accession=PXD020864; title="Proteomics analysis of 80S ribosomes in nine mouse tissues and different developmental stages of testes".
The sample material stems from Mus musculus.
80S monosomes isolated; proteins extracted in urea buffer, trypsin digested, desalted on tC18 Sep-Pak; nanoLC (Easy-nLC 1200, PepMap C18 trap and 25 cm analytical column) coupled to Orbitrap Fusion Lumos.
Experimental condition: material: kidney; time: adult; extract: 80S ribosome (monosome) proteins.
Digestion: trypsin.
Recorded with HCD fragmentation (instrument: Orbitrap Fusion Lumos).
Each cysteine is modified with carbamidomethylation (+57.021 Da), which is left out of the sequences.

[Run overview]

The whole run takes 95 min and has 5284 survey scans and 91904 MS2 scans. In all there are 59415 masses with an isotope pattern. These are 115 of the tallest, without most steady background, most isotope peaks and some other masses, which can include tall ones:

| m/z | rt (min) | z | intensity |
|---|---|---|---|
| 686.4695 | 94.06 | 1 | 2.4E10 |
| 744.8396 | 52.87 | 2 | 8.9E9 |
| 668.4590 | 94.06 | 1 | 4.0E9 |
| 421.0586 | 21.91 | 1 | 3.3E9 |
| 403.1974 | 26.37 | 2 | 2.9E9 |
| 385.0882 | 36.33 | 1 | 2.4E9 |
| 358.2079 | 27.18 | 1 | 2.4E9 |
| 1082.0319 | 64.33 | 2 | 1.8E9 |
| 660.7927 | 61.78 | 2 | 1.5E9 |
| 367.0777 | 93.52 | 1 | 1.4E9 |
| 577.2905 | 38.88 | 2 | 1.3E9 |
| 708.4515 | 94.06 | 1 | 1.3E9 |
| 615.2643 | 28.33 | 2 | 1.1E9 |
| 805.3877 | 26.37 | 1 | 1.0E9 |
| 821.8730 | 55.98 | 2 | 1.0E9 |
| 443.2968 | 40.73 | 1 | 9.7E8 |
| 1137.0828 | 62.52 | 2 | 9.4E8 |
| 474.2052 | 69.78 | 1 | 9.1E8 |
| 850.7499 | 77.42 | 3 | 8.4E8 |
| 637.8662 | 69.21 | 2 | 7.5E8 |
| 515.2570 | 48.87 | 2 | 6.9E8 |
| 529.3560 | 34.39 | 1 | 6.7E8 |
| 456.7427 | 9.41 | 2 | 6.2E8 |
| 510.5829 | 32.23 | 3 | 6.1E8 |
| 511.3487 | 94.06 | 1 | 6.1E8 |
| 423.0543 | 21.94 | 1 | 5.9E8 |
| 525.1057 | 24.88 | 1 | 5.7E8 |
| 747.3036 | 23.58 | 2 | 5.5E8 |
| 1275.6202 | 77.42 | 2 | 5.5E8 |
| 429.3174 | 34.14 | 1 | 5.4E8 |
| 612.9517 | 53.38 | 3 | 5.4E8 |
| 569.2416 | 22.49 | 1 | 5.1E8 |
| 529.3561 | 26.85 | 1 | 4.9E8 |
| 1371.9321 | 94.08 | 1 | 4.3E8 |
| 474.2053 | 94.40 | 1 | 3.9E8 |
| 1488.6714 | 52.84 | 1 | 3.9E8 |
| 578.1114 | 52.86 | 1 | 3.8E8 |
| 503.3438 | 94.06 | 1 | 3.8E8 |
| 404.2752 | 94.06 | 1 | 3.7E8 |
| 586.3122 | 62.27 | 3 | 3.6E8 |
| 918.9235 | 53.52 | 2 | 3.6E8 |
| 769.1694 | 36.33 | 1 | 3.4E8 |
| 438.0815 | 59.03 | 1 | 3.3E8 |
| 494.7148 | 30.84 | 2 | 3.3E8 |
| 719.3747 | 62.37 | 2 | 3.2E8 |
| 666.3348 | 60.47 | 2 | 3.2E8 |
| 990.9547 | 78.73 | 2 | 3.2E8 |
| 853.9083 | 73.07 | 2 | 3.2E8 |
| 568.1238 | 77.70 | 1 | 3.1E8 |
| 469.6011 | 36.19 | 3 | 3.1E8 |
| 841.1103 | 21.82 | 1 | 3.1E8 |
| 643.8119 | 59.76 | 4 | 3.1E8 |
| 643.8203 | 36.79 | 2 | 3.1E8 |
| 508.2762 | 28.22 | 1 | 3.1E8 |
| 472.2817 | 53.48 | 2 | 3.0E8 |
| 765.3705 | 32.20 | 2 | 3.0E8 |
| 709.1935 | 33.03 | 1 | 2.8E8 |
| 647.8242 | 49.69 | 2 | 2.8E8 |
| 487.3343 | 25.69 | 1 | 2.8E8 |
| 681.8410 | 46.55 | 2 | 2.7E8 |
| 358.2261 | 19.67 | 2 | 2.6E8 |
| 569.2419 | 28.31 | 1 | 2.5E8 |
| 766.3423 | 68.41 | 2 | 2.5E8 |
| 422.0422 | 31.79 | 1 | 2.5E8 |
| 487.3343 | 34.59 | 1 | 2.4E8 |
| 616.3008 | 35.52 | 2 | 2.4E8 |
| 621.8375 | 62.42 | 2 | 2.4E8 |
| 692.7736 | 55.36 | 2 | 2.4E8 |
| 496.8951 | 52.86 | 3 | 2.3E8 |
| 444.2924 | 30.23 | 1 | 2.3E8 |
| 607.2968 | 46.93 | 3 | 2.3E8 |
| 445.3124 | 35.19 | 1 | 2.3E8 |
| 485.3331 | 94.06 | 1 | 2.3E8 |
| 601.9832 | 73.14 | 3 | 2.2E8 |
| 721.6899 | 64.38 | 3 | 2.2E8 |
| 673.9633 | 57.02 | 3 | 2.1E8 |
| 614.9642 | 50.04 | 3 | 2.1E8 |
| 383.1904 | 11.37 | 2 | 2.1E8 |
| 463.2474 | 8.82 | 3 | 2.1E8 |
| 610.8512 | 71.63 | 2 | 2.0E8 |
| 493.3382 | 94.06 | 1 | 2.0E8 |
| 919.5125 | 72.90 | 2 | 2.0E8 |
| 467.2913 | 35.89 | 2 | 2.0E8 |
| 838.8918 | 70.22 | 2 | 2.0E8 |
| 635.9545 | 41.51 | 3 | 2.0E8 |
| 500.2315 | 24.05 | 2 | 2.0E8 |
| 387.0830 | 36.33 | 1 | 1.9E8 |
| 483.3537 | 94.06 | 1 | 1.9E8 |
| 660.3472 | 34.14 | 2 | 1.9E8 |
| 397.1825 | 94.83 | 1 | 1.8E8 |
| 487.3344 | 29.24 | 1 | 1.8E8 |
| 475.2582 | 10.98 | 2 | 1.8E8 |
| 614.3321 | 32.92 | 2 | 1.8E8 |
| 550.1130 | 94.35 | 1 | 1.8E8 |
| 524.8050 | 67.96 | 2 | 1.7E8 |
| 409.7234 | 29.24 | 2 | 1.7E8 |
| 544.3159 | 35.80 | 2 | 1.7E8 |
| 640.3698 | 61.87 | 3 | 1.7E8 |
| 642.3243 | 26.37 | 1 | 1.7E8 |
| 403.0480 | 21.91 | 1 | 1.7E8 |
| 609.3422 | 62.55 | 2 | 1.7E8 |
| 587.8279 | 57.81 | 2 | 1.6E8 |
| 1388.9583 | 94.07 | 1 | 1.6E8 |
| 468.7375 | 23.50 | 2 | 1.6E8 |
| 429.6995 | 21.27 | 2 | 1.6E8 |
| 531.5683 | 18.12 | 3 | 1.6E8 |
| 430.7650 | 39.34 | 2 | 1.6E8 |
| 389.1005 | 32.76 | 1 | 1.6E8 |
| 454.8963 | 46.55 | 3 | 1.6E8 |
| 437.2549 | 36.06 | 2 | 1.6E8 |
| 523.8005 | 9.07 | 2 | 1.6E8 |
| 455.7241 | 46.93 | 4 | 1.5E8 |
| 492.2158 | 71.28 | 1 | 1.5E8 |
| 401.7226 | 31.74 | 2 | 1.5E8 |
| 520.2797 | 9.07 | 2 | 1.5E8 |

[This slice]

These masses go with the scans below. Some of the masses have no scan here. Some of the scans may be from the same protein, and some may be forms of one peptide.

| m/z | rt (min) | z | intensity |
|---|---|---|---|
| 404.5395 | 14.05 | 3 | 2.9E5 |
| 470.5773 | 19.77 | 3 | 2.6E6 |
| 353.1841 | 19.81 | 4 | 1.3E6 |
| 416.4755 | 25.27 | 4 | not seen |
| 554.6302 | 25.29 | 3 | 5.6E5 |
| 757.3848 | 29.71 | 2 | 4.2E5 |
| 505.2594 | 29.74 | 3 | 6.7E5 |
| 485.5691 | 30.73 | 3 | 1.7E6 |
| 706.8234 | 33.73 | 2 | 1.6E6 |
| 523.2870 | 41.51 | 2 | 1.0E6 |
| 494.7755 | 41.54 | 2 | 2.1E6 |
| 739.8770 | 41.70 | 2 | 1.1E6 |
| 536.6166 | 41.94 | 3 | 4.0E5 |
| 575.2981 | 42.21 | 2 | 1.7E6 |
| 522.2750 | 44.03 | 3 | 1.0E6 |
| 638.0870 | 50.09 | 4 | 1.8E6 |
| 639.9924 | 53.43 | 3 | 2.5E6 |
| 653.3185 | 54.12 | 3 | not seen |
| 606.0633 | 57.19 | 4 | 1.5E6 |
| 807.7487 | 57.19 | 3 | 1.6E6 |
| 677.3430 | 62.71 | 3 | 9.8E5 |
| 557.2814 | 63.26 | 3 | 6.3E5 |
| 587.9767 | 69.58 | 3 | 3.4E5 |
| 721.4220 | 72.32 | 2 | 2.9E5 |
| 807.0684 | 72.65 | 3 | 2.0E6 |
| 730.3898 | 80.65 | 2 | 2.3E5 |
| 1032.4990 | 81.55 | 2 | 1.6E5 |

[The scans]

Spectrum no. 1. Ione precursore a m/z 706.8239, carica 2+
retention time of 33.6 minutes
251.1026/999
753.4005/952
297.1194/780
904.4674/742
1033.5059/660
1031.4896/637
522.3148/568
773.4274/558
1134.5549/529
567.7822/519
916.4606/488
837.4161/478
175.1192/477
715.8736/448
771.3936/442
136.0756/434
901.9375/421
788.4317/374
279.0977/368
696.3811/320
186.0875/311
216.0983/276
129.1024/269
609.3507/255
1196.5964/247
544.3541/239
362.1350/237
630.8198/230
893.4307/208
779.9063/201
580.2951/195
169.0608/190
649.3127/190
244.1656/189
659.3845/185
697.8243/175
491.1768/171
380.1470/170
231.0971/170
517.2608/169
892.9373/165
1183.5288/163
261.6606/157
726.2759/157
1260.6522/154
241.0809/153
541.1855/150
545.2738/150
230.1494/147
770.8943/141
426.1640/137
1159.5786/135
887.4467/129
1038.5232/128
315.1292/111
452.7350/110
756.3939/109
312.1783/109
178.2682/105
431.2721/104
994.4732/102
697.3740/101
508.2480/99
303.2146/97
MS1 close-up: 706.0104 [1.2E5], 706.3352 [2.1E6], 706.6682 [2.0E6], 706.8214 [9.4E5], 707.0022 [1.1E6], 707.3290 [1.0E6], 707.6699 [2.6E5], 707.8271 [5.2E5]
Fragment matches:
175.1192 y1+
303.2146 y2+
431.2721 y3+
544.3541 y4+
659.3845 y5+
773.4274 y6+
904.4674 y7+
452.7350 y7++
1033.5059 y8+
517.2608 y8++
1134.5549 y9+
567.7822 y9++
649.3127 y10++
279.0977 b2+
380.1470 b3+
756.3939 y6-NH3+
887.4467 y7-NH3+
508.2480 y8-H2O++
362.1350 b3-H2O+
491.1768 b4-H2O+
251.1026 a2+
697.8243 precursor-H2O++
231.0971 internal TE
136.0756 imm Y
Call: DYTEMNDLQKR (confidence 0.99)
Probably co-isolated: EGQEDQGLTKDYGSSPLHR [z=3] - y2+ 312.1783, b3+ 315.1292, y4+ 522.3148, y5+ 609.3507, y6+ 696.3811, y7+ 753.4005, y8+ 916.4606, y9+ 1031.4896, y10+ 1159.5786

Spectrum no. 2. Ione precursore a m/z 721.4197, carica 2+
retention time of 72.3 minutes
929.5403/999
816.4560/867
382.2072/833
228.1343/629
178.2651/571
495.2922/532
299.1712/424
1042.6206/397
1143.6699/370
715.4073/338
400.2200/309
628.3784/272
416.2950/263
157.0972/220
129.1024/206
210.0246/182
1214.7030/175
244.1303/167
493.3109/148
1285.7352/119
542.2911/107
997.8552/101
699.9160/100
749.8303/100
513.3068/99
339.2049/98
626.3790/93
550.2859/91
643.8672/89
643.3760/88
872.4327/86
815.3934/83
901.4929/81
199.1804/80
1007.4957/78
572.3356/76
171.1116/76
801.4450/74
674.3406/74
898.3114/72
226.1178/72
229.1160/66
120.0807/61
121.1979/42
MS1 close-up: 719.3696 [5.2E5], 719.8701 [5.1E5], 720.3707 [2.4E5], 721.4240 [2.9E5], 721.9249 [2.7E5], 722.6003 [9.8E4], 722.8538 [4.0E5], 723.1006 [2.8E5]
Fragment matches:
416.2950 y3+
628.3784 y5+
715.4073 y6+
816.4560 y7+
929.5403 y8+
1042.6206 y9+
1143.6699 y10+
572.3356 y10++
1214.7030 y11+
1285.7352 y12+
643.3760 y12++
157.0972 b1+
228.1343 b2+
299.1712 b3+
400.2200 b4+
513.3068 b5+
626.3790 b6+
382.2072 b4-H2O+
495.2922 b5-H2O+
129.1024 a1+
226.1178 internal AAT-H2O
229.1160 internal DL
244.1303 internal AAT
Call: [+43.0058]-IAATILTSPDLRK (confidence 0.90)

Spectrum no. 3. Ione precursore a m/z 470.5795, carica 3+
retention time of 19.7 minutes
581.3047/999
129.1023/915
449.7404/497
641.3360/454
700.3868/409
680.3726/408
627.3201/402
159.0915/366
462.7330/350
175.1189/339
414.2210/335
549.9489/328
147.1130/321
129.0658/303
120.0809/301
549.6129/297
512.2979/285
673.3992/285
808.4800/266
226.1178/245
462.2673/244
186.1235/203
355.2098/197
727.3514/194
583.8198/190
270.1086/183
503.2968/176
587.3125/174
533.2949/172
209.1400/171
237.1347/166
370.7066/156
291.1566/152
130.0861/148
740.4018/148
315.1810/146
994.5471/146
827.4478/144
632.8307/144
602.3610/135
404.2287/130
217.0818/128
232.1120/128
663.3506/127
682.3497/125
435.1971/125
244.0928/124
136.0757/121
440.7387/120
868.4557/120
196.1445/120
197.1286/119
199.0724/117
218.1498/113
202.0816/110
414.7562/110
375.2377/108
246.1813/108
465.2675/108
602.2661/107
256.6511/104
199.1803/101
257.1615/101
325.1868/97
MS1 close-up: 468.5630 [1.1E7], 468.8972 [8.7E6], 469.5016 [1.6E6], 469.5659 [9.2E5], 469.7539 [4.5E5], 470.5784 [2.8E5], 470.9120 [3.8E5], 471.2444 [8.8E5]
Fragment matches:
147.1130 y1+
218.1498 y2+
355.2098 y3+
581.3047 y5+
291.1566 y5++
680.3726 y6+
994.5471 y8+
533.2949 y9++
583.8198 y10++
641.3360 y11++
129.0658 b2+
244.0928 b3+
129.1023 y1-H2O+
130.0861 y1-NH3+
663.3506 y6-NH3+
435.1971 internal PEHA
159.0915 imm W
Call: GADTAWKVPEHAK (confidence 0.90)

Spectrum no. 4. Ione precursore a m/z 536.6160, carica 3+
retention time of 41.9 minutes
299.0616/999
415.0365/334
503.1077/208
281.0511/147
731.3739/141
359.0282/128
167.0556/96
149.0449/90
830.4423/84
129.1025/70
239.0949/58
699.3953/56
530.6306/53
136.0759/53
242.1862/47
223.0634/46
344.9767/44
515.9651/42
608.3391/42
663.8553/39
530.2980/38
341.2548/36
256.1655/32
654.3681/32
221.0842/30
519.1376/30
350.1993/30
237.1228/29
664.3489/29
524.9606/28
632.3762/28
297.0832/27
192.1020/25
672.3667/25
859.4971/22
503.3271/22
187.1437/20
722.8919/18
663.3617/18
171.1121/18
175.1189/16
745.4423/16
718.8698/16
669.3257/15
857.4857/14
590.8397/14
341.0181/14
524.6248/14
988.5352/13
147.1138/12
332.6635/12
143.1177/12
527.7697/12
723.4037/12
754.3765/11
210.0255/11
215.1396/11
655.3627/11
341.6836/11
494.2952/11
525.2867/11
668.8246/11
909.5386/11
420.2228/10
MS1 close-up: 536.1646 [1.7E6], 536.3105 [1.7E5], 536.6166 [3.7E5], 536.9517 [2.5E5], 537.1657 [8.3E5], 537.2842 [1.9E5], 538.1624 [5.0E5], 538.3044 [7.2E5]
Fragment matches:
147.1138 y1+
503.3271 y4+
632.3762 y5+
745.4423 y6+
859.4971 y7+
988.5352 y8+
608.3391 y11++
672.3667 y12++
722.8919 y13++
731.3739 b13++
129.1025 y1-H2O+
663.3617 y12-H2O++
663.8553 y12-NH3++
237.1228 a2+
136.0759 imm Y
Call: YTQGGLENLELSRK (confidence 0.90)

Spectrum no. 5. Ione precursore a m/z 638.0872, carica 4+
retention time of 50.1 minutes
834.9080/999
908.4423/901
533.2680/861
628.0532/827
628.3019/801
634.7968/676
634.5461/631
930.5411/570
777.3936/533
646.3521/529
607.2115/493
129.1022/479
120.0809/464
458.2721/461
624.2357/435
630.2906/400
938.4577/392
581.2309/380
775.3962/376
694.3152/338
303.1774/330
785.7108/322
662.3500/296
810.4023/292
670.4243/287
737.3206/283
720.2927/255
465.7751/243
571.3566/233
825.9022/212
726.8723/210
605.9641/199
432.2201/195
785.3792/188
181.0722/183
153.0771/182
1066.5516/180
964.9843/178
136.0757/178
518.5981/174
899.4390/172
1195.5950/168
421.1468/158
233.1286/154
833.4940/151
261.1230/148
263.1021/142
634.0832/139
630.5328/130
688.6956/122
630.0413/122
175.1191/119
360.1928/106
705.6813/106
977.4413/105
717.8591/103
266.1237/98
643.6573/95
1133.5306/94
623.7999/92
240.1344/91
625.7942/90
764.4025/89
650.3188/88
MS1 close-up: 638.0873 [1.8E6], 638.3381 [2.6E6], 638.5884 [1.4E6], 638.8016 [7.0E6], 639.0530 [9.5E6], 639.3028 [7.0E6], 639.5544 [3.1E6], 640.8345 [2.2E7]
Fragment matches:
175.1191 y1+
458.2721 y4+
571.3566 y5+
670.4243 y6+
833.4940 y7+
930.5411 y8+
465.7751 y8++
810.4023 b15++
136.0757 imm Y
Call: KMNLGVGAYRDDNGKPYVLPSVR (confidence 0.90)

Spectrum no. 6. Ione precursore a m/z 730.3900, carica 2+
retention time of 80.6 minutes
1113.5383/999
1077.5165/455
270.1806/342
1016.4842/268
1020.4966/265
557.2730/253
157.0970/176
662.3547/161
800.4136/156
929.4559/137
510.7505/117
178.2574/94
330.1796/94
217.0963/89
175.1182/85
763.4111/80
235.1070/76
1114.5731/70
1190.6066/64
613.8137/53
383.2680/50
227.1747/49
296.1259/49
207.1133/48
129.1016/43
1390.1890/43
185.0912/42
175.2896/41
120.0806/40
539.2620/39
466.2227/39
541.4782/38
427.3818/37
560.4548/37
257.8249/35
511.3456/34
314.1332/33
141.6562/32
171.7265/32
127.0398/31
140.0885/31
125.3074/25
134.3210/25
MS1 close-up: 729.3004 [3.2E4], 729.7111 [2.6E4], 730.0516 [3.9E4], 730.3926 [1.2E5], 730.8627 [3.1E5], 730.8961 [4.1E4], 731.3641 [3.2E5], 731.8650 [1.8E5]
Fragment matches:
175.1182 y1+
662.3547 y5+
763.4111 y6+
1020.4966 y8+
510.7505 y8++
1077.5165 y9+
539.2620 y9++
1190.6066 y10+
157.0970 b1+
270.1806 b2+
383.2680 b3+
129.1016 a1+
Call: [+43.0058]-LLLGPCTPVQYR (confidence 0.90)

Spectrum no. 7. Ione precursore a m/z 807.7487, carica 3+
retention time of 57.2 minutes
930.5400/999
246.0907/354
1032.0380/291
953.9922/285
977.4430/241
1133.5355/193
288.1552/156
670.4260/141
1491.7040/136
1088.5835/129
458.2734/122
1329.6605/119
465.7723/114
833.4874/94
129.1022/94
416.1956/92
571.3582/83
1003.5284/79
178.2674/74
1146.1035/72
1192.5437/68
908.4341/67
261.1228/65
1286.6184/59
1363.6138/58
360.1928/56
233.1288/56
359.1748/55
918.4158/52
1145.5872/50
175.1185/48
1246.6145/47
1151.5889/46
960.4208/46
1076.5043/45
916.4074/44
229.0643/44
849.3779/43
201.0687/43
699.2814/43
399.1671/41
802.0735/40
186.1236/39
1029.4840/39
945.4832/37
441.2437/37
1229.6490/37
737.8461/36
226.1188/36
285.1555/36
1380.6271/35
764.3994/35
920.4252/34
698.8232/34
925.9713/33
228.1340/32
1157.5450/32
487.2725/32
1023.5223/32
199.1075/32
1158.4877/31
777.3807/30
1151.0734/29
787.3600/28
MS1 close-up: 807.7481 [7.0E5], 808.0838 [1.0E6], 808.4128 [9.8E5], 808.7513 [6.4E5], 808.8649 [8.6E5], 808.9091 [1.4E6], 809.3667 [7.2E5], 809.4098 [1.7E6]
Compared with scan 5, the neutral mass is about 128.10 Da lighter. Shared peaks include that scan's y1+, y4+, y5+, y6+, y7+, y8+ and y8++.
Fragment matches:
175.1185 y1+
458.2734 y4+
571.3582 y5+
670.4260 y6+
833.4874 y7+
930.5400 y8+
465.7723 y8++
953.9922 y17++
1003.5284 y18++
1032.0380 y19++
1088.5835 y20++
246.0907 b2+
359.1748 b3+
416.1956 b4+
1192.5437 b11+
1363.6138 b13+
1491.7040 b14+
441.2437 y4-NH3+
945.4832 y17-NH3++
1023.5223 y19-NH3++
229.0643 b2-NH3+
399.1671 b4-NH3+
737.8461 b14-NH3++
802.0735 precursor-NH3+++
186.1236 internal GK
228.1340 internal NL
233.1288 internal PY-CO
261.1228 internal PY
285.1555 internal NLG
360.1928 internal PYV
Call: MNLGVGAYRDDNGKPYVLPSVR (confidence 0.99)

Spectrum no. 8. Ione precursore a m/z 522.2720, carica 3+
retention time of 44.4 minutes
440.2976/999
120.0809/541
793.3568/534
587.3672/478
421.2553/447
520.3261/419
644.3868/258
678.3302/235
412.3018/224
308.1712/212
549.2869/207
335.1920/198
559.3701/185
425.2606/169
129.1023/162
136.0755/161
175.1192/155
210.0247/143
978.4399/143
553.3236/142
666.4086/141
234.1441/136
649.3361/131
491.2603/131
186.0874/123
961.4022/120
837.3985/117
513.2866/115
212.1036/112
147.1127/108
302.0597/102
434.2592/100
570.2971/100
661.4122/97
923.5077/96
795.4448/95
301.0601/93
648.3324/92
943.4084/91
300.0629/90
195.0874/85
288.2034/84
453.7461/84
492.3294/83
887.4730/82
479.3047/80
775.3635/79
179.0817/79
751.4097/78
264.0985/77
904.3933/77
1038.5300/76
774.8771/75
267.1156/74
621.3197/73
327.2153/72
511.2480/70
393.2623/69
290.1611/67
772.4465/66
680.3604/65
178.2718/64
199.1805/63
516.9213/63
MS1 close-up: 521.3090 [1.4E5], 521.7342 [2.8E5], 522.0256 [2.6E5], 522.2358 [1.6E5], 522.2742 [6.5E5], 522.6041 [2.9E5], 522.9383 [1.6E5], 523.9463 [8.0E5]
Fragment matches:
147.1127 y1+
234.1441 y2+
335.1920 y3+
434.2592 y4+
549.2869 y5+
678.3302 y6+
793.3568 y7+
978.4399 y9+
327.2153 b3+
440.2976 b4+
587.3672 b5+
644.3868 b6+
772.4465 b7+
887.4730 b8+
129.1023 y1-H2O+
904.3933 y8-NH3+
961.4022 y9-NH3+
412.3018 a4+
559.3701 a5+
186.0874 internal GQ
120.0809 imm F
Call: RIGIFGQDEDVTSK (confidence 0.99)

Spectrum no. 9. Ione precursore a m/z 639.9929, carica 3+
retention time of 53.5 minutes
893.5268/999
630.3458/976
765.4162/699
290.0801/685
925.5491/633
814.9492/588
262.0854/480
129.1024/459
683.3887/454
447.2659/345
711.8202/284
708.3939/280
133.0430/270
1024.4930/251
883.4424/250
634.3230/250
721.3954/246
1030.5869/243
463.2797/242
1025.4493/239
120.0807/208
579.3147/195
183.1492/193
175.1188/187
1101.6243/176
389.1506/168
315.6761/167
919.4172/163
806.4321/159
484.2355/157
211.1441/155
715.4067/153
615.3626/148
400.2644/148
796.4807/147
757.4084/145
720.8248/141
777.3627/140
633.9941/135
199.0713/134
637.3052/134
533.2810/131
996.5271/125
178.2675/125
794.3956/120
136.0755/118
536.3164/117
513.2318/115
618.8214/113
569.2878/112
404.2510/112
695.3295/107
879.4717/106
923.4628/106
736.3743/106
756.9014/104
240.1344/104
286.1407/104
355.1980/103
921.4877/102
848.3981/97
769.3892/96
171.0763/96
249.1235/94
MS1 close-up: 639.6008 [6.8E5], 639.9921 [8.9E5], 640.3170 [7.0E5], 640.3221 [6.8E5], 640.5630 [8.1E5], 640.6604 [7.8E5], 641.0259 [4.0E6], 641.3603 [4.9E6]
Fragment matches:
175.1188 y1+
536.3164 y4+
683.3887 y5+
796.4807 y6+
893.5268 y7+
447.2659 y7++
1030.5869 y8+
1101.6243 y9+
615.3626 y10++
708.3939 y12++
765.4162 y13++
814.9492 y14++
879.4717 y15++
290.0801 b2+
389.1506 b3+
1025.4493 b9+
513.2318 b9++
756.9014 y13-NH3++
806.4321 y14-NH3++
133.0430 a1+
262.0854 a2+
633.9941 precursor-H2O+++
634.3230 precursor-NH3+++
183.1492 internal PL-CO
211.1441 internal PL
249.1235 internal FT
120.0807 imm F
757.4084 y13-NH3++ isotope
Call: CEVNGEKAHPLFTFLR (confidence 0.99)

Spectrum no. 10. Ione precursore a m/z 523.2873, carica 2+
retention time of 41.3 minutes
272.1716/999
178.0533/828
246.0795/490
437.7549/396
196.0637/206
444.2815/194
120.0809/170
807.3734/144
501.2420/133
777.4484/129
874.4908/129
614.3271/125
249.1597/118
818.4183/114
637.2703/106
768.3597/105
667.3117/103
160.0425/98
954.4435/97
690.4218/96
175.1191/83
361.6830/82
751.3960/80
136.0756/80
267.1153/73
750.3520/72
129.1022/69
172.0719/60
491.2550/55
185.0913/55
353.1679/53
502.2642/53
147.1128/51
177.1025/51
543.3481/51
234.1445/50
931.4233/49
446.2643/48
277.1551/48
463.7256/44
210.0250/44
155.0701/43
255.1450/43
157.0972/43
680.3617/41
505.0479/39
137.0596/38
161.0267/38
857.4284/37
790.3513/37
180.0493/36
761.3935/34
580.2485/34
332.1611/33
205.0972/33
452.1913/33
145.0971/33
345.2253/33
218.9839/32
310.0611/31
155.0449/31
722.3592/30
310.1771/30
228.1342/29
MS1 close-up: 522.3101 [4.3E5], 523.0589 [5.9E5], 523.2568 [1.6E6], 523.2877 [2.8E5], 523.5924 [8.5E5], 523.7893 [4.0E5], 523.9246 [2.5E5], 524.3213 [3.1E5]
Fragment matches:
147.1128 y1+
234.1445 y2+
444.2815 y4+
543.3481 y5+
690.4218 y6+
777.4484 y7+
437.7549 y8++
172.0719 b2+
129.1022 y1-H2O+
155.0449 b2-NH3+
120.0809 imm F
Call: GNPSFVPLSK (confidence 0.99)

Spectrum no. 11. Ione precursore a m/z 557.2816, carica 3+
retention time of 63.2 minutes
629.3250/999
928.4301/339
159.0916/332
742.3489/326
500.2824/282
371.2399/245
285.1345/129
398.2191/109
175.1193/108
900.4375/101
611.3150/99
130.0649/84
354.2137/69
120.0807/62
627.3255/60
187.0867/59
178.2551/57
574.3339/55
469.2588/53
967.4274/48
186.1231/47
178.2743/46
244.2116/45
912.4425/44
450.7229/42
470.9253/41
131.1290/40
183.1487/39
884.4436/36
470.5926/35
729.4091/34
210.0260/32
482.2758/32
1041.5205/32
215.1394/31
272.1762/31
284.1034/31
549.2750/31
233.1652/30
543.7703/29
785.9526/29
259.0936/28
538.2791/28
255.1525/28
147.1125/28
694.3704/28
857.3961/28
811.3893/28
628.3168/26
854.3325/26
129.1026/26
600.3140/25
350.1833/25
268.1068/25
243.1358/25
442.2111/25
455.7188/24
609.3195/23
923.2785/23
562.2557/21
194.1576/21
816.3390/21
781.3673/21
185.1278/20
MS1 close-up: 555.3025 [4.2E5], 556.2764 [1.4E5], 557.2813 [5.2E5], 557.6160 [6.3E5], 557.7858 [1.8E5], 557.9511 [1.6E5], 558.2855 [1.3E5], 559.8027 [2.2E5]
Fragment matches:
175.1193 y1+
371.2399 y3+
186.1231 y3++
500.2824 y4+
629.3250 y5+
285.1345 b2+
398.2191 b3+
469.2588 b4+
627.3255 b6+
742.3489 b7+
928.4301 b8+
1041.5205 b9+
354.2137 y3-NH3+
482.2758 y4-H2O+
611.3150 y5-H2O+
538.2791 b5-H2O+
609.3195 b6-H2O+
455.7188 b8-H2O++
900.4375 a8+
185.1278 internal LA
215.1394 internal IE-CO
243.1358 internal IE
259.0936 internal EE
120.0807 imm F
159.0916 imm W
Call: FHLASADWIEEPVR (confidence 0.99)

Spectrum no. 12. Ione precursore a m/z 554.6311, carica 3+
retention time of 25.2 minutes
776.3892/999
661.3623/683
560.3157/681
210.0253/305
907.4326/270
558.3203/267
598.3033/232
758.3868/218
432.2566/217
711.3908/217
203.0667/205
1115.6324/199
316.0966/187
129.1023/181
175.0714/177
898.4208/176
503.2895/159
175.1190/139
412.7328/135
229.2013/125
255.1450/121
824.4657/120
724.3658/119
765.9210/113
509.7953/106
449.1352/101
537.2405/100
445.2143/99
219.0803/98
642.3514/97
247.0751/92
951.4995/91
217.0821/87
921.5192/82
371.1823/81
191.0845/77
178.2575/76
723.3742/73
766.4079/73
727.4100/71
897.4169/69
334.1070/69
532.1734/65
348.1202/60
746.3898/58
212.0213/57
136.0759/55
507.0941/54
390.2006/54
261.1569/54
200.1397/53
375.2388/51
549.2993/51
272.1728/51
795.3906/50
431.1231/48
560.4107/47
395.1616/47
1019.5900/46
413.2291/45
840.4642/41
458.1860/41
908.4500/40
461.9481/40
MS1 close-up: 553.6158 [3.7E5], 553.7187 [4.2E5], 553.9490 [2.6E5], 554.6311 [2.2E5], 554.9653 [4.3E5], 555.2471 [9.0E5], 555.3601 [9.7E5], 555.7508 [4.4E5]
Fragment matches:
175.1190 y1+
413.2291 y3+
598.3033 y5+
711.3908 y6+
824.4657 y7+
412.7328 y7++
921.5192 y8+
509.7953 y9++
1115.6324 y10+
558.3203 y10++
765.9210 y14++
219.0803 b2+
348.1202 b3+
371.1823 b7++
951.4995 b9+
191.0845 a2+
Call: MSEAKPPPLLGQHTR (confidence 0.99)

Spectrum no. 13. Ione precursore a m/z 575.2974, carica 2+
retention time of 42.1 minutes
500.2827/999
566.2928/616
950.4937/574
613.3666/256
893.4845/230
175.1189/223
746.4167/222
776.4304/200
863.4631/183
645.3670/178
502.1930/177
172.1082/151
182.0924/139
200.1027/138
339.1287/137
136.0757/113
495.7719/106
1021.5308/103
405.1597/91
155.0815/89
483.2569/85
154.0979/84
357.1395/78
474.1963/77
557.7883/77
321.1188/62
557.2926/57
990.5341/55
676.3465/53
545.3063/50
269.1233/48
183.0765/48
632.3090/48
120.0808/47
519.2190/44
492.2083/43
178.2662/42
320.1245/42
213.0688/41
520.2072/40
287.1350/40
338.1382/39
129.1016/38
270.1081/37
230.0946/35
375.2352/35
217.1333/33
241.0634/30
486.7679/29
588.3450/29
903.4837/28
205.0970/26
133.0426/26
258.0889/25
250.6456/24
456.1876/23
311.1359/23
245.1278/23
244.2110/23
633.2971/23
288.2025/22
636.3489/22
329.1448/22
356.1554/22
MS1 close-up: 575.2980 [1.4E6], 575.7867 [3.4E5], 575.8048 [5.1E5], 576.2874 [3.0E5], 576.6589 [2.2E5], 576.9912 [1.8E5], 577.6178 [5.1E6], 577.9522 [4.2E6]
Fragment matches:
175.1189 y1+
500.2827 y4+
613.3666 y5+
776.4304 y6+
863.4631 y7+
950.4937 y8+
1021.5308 y9+
200.1027 b2+
287.1350 b3+
483.2569 y4-NH3+
182.0924 b2-H2O+
183.0765 b2-NH3+
269.1233 b3-H2O+
270.1081 b3-NH3+
356.1554 b4-H2O+
357.1395 b4-NH3+
519.2190 b5-H2O+
520.2072 b5-NH3+
632.3090 b6-H2O+
172.1082 a2+
566.2928 precursor-H2O++
136.0757 imm Y
Call: QASSYIPLDR (confidence 0.99)
Probably co-isolated: CPFTGNVSIR [z=2] - b2+ 258.0889, y2+ 288.2025, y3+ 375.2352, b3+ 405.1597, y5+ 588.3450, y6+ 645.3670, y7+ 746.4167, y8+ 893.4845, y9+ 990.5341

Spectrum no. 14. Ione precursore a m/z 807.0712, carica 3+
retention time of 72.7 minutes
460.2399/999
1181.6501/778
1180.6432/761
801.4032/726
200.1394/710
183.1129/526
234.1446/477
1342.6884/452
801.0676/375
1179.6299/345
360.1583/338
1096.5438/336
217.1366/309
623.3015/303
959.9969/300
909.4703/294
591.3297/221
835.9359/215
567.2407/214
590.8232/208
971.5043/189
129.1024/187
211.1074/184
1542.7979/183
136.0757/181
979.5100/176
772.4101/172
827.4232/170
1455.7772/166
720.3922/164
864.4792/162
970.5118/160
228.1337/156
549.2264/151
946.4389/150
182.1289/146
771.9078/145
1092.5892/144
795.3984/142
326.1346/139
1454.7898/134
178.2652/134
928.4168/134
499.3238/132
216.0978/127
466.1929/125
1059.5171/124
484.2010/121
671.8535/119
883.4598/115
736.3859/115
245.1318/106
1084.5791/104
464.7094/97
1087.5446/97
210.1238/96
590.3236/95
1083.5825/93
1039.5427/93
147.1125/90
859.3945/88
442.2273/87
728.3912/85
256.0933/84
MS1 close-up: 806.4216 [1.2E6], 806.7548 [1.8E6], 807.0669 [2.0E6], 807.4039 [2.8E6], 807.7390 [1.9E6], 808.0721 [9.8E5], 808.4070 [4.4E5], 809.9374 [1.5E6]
Fragment matches:
147.1125 y1+
234.1446 y2+
460.2399 y4+
623.3015 y5+
736.3859 y6+
864.4792 y7+
979.5100 y8+
1092.5892 y9+
1179.6299 y10+
590.3236 y10++
1342.6884 y11+
671.8535 y11++
1455.7772 y12+
728.3912 y12++
1542.7979 y13+
771.9078 y13++
835.9359 y14++
909.4703 y15++
959.9969 y16++
1096.5438 y19++
228.1337 b2+
129.1024 y1-H2O+
442.2273 y4-H2O+
827.4232 y14-NH3++
1087.5446 y19-H2O++
210.1238 b2-H2O+
211.1074 b2-NH3+
326.1346 b3-NH3+
484.2010 b5-NH3+
859.3945 b8-H2O+
946.4389 b9-H2O+
1059.5171 b10-H2O+
200.1394 a2+
801.0676 precursor-H2O+++
801.4032 precursor-NH3+++
216.0978 internal QS
136.0757 imm Y
772.4101 y13++ isotope
Call: QVDGTTFQSIYSLDKLYPESK (confidence 0.99)
Probably co-isolated: MLDLYSQISSVPIGYNHPALAK [z=3] - b2+ 245.1318, b3+ 360.1583, y5+ 499.3238, y9+ 970.5118, y11+ 1180.6432

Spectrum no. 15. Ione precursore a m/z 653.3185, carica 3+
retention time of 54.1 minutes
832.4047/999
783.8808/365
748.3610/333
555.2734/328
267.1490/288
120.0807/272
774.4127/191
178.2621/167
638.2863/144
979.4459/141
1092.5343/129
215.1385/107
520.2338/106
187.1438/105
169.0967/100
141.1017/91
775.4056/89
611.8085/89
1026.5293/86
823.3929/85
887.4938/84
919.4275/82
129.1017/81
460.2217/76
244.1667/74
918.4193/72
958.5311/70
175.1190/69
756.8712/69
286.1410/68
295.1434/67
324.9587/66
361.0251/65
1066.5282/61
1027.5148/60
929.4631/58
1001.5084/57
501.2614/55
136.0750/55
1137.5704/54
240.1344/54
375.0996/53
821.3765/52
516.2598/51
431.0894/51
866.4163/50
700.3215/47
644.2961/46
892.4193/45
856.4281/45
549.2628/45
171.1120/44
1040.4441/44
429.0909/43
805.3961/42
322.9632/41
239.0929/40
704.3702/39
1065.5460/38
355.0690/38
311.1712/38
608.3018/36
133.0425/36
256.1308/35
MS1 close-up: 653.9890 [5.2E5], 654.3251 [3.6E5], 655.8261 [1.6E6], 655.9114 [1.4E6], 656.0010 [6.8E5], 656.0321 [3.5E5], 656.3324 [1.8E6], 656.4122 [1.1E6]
Fragment matches:
175.1190 y1+
638.2863 y5+
866.4163 y7+
1066.5282 y9+
611.8085 y10++
748.3610 y13++
783.8808 y14++
832.4047 y15++
555.2734 y15+++
295.1434 b2+
892.4193 b8+
1092.5343 b10+
823.3929 y15-H2O++
267.1490 a2+
141.1017 internal PA-CO
169.0967 internal PA
256.1308 internal PAS
120.0807 imm F
136.0750 imm Y
Call: FFPASADRTVIDYNGER (confidence 0.99)

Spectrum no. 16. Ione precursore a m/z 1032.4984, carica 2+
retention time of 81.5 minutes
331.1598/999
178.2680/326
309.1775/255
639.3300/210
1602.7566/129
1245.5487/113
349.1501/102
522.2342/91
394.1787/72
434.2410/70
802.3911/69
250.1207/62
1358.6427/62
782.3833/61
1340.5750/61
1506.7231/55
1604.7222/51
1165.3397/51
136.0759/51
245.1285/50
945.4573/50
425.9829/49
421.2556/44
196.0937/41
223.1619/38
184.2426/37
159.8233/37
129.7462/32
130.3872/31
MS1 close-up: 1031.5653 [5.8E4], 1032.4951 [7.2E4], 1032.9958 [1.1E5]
Fragment matches:
394.1787 y3+
522.2342 y4+
782.3833 y6+
945.4573 y7+
1245.5487 y10+
1358.6427 y11+
1602.7566 y13+
136.0759 imm Y
Call: AIGGYPFLN[+0.9840]GQYFIQCSK (confidence 0.80); or AIGGYPFLNGQ[+0.9840]YFIQCSK (confidence 0.05)
The peaks do not settle the modification site.

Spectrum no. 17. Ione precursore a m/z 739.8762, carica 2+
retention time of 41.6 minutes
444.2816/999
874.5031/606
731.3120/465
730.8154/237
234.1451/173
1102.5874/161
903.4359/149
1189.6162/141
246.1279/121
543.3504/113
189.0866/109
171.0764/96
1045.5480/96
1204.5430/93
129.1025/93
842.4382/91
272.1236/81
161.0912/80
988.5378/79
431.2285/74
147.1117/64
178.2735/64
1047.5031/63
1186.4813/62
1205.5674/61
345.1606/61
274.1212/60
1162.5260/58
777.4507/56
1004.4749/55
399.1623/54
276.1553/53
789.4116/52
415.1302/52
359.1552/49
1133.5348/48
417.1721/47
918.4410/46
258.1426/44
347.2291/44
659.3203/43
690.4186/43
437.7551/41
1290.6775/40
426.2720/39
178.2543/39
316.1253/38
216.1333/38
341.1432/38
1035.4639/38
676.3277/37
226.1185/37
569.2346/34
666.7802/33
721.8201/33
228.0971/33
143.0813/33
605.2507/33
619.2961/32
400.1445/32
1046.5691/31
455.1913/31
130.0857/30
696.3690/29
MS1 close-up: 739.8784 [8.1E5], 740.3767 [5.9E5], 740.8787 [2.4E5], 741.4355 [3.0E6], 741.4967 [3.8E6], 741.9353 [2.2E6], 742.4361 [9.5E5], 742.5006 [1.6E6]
Relative to scan 10, the neutral mass is about 433.18 Da heavier. The peaks in common include that scan's y1+, y2+, y4+, y5+, y6+, y7+ and y8++. Shifted by that mass: scan 10's b2+ to 605.2507 (b7+ here).
Fragment matches:
147.1117 y1+
234.1451 y2+
347.2291 y3+
444.2816 y4+
543.3504 y5+
690.4186 y6+
777.4507 y7+
874.5031 y8+
437.7551 y8++
988.5378 y9+
1102.5874 y11+
1189.6162 y12+
1290.6775 y13+
189.0866 b2+
605.2507 b7+
1035.4639 b11+
129.1025 y1-H2O+
130.0857 y1-NH3+
216.1333 y2-H2O+
426.2720 y4-H2O+
171.0764 b2-H2O+
272.1236 b3-H2O+
359.1552 b4-H2O+
161.0912 a2+
316.1253 internal SGGN
431.2285 internal PSFV
Call: TSTSGGNPSFVPLSK (confidence 0.99)

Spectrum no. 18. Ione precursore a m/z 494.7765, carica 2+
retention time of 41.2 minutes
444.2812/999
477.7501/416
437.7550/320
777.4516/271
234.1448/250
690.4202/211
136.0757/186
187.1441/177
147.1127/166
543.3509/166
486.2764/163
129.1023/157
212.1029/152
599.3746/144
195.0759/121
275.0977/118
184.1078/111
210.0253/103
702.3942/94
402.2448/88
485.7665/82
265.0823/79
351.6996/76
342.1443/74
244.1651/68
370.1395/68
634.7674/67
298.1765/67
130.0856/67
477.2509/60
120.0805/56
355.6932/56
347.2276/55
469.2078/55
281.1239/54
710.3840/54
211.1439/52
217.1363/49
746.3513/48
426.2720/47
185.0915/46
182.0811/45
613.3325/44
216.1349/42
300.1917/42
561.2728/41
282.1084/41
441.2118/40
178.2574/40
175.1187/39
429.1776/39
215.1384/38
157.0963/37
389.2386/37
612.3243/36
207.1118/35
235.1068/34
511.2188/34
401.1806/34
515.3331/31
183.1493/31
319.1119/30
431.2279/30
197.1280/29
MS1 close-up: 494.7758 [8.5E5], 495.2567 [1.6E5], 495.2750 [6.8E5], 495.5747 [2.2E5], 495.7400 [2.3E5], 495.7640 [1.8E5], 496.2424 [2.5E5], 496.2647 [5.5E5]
Against scan 10, the neutral mass is about 57.02 Da lighter. The peaks in common include that scan's y1+, y2+, y4+, y5+, y6+, y7+ and y8++.
Fragment matches:
147.1127 y1+
234.1448 y2+
347.2276 y3+
444.2812 y4+
543.3509 y5+
690.4202 y6+
777.4516 y7+
437.7550 y8++
212.1029 b2+
129.1023 y1-H2O+
130.0856 y1-NH3+
216.1349 y2-H2O+
426.2720 y4-H2O+
195.0759 b2-NH3+
281.1239 b3-H2O+
282.1084 b3-NH3+
429.1776 b4-NH3+
184.1078 a2+
485.7665 precursor-H2O++
157.0963 internal PS-CO
183.1493 internal PL-CO
185.0915 internal PS
197.1280 internal VP
207.1118 internal SF-CO
211.1439 internal PL
235.1068 internal SF
298.1765 internal PLS
431.2279 internal PSFV
120.0805 imm F
Call: NPSFVPLSK (confidence 0.99)

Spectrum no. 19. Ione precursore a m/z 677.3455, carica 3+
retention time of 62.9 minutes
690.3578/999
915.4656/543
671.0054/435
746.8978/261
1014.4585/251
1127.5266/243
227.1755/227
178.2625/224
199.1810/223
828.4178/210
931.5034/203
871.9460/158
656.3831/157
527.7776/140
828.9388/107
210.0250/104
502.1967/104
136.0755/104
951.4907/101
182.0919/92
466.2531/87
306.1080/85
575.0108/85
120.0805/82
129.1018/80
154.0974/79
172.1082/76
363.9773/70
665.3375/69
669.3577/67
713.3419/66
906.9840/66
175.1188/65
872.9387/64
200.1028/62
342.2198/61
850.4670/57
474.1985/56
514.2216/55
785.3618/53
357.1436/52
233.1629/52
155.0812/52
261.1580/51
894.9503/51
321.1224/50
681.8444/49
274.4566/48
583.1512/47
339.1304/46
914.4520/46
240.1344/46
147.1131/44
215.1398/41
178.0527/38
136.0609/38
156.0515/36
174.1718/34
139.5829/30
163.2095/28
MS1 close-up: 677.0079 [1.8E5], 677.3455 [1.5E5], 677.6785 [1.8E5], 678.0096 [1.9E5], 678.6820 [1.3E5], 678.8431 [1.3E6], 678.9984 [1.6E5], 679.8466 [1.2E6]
Fragment matches:
175.1188 y1+
785.3618 y6+
527.7776 y8++
690.3578 y11++
746.8978 y12++
871.9460 y14++
915.4656 y15++
200.1028 b2+
681.8444 y11-NH3++
182.0919 b2-H2O+
357.1436 b4-NH3+
172.1082 a2+
671.0054 precursor-H2O+++
136.0755 imm Y
Call: QASSYIPLDRLSISYCR with an M+1 precursor (confidence 0.99)

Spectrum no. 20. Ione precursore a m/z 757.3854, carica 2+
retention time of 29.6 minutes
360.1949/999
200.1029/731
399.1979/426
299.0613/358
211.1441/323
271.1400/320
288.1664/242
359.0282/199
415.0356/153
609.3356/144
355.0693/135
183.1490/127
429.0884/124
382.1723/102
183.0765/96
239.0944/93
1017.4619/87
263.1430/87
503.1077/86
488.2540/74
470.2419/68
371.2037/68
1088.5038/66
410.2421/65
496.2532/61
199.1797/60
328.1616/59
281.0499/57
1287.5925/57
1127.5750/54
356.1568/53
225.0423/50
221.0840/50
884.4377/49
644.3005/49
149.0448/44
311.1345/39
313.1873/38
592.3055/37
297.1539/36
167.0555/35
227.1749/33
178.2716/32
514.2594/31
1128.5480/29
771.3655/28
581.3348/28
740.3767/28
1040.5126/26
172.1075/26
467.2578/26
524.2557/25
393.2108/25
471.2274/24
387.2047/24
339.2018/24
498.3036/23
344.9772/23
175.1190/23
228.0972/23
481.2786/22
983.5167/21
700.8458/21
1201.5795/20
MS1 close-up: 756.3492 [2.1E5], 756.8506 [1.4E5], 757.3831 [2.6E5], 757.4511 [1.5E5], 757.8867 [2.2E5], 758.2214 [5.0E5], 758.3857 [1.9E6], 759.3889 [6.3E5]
Fragment matches:
514.2594 y4+
771.3655 y6+
884.4377 y7+
983.5167 y8+
1127.5750 y10+
1287.5925 y11+
644.3005 y11++
700.8458 y12++
227.1749 b2+
387.2047 b3+
496.2532 y4-H2O+
199.1797 a2+
Call: LLCSGVIEQHETK (confidence 0.90)

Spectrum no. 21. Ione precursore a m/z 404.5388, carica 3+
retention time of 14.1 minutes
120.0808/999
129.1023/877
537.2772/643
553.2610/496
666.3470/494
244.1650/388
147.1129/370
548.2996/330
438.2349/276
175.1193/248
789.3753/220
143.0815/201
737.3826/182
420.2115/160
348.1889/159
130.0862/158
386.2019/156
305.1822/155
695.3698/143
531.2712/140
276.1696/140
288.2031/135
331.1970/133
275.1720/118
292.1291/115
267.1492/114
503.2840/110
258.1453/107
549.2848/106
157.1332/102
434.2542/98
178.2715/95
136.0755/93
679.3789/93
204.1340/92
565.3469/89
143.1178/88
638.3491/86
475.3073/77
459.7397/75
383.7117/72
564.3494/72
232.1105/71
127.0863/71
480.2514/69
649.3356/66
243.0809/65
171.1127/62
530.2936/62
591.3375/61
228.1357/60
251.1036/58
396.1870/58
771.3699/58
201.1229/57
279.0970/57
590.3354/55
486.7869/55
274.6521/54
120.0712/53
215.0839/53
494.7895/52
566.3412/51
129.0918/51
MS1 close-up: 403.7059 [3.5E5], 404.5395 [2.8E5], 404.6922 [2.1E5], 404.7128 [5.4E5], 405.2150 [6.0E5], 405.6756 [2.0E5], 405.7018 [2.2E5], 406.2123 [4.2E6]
Fragment matches:
147.1129 y1+
244.1650 y2+
331.1970 y3+
503.2840 y5+
789.3753 y8+
537.2772 b4+
129.1023 y1-H2O+
130.0862 y1-NH3+
771.3699 y8-H2O+
267.1492 a2+
120.0808 imm F
Call: FFKNGDTASPK (confidence 0.99)
Probably co-isolated: AAIDYQK [z=2] - b2+ 143.0815, y2+ 275.1720, y3+ 438.2349, y4+ 553.2610, y5+ 666.3470, y6+ 737.3826

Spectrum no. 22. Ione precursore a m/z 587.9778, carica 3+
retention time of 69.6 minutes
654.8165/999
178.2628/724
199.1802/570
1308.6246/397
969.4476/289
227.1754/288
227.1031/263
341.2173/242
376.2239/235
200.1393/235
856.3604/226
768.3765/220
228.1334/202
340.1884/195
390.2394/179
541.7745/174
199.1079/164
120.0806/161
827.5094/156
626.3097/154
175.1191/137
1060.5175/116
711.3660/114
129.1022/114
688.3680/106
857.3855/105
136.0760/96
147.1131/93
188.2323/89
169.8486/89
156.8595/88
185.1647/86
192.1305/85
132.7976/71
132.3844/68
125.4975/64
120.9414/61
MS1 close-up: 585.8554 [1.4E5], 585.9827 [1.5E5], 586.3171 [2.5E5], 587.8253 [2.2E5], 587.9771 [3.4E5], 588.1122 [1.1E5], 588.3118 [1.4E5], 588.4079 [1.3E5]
Fragment matches:
175.1191 y1+
626.3097 y4+
856.3604 y6+
969.4476 y7+
541.7745 y8++
1308.6246 y10+
654.8165 y10++
711.3660 y11++
768.3765 y12++
227.1754 b2+
341.2173 b3+
199.1802 a2+
199.1079 internal PE-CO
200.1393 internal LN-CO
227.1031 internal PE
228.1334 internal LN
340.1884 internal LPE
136.0760 imm Y
Call: ILNLPELIDDCKYR (confidence 0.99)

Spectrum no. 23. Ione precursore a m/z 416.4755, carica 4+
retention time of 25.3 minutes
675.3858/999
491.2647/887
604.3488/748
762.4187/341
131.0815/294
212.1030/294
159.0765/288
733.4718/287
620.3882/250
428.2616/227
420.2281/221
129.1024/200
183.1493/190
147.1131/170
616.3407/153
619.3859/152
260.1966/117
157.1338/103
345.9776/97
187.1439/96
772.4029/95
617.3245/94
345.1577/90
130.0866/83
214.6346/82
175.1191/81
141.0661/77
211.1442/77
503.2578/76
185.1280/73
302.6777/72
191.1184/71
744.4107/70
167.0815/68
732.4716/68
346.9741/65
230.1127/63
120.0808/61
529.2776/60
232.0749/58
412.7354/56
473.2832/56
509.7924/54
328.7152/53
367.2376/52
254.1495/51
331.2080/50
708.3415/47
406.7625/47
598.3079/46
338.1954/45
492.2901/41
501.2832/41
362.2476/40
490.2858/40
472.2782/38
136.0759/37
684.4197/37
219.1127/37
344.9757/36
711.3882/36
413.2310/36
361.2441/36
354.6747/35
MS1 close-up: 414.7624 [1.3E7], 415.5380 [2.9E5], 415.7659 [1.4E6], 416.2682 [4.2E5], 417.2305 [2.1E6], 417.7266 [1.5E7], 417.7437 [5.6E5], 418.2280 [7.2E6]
Fragment matches:
175.1191 y1+
413.2310 y3+
598.3079 y5+
711.3882 y6+
412.7354 y7++
509.7924 y9++
501.2832 y9-NH3++
616.3407 b12-H2O++
Call: MSEAKPPPLLGQHTR with an M+1 precursor (confidence 0.65)

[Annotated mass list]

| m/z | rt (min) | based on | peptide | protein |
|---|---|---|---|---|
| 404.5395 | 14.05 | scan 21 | FFKNGDTASPK | P4hb |
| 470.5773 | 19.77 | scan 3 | GADTAWKVPEHAK | Mrpl58 |
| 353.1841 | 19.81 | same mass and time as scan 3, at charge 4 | GADTAWKVPEHAK | Mrpl58 |
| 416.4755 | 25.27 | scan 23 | MSEAKPPPLLGQHTR with an M+1 precursor (uncertain) | Sugct, if the peptide is right |
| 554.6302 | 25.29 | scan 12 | MSEAKPPPLLGQHTR | Sugct |
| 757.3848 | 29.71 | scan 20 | LLCSGVIEQHETK | Sugct |
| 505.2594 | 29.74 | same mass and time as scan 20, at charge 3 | LLCSGVIEQHETK | Sugct |
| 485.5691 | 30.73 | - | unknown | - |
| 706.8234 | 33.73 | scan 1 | DYTEMNDLQKR | Gpx1 |
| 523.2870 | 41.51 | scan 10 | GNPSFVPLSK | Napsa |
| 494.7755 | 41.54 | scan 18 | NPSFVPLSK | Napsa |
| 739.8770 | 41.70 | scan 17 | TSTSGGNPSFVPLSK | Napsa |
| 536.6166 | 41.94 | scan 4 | YTQGGLENLELSRK | Emc2 |
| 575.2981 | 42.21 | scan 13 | QASSYIPLDR | Mrpl58 |
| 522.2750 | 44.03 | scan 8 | RIGIFGQDEDVTSK | Atp2a2 |
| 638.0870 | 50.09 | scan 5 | KMNLGVGAYRDDNGKPYVLPSVR | Got2 |
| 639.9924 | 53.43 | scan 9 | CEVNGEKAHPLFTFLR | Gpx1 |
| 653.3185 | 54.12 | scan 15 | FFPASADRTVIDYNGER | P4hb |
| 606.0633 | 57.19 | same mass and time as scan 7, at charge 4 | MNLGVGAYRDDNGKPYVLPSVR | Got2 |
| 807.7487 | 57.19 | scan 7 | MNLGVGAYRDDNGKPYVLPSVR | Got2 |
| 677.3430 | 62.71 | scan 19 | QASSYIPLDRLSISYCR with an M+1 precursor | Mrpl58 |
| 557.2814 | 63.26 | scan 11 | FHLASADWIEEPVR | Mrpl58 |
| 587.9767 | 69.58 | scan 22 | ILNLPELIDDCKYR | Sugct |
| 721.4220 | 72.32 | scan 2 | [+43.0058]-IAATILTSPDLRK | Got2 |
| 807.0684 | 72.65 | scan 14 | QVDGTTFQSIYSLDKLYPESK | Mrpl58 |
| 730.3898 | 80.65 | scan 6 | [+43.0058]-LLLGPCTPVQYR | Fmo5 |
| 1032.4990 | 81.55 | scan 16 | AIGGYPFLN[+0.9840]GQYFIQCSK (site uncertain) | Napsa |

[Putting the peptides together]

- Scans 1 and 9: 2 peptides of Glutathione peroxidase 1 (Gpx1, P11352). These scans cover residues 53-63 and 113-128 of its 201 residues.
- Scans 2, 5 and 7: 3 peptides of Aspartate aminotransferase, mitochondrial (Got2, P05202). These scans cover residues 59-81 and 326-338 of its 430 residues.
- Scans 3, 11, 13, 14 and 19: 5 peptides of Large ribosomal subunit protein mL62 (Mrpl58, Q8R035). These scans cover residues 33-83 and 103-116 of its 206 residues.
- Scans 10, 16, 17 and 18: 4 peptides of Napsin-A (Napsa, O09043). These scans cover residues 53-67 and 297-314 of its 419 residues.
- Scans 12, 20 and 22: 3 peptides of Succinyl-CoA:glutarate CoA-transferase (Sugct, Q7TNE1). These scans cover residues 295-308, 393-407 and 424-436 of its 436 residues. Scan 23 may belong here too.
- Scans 15 and 21: 2 peptides of Protein disulfide-isomerase (P4hb, P09103). These scans cover residues 106-116 and 447-463 of its 509 residues.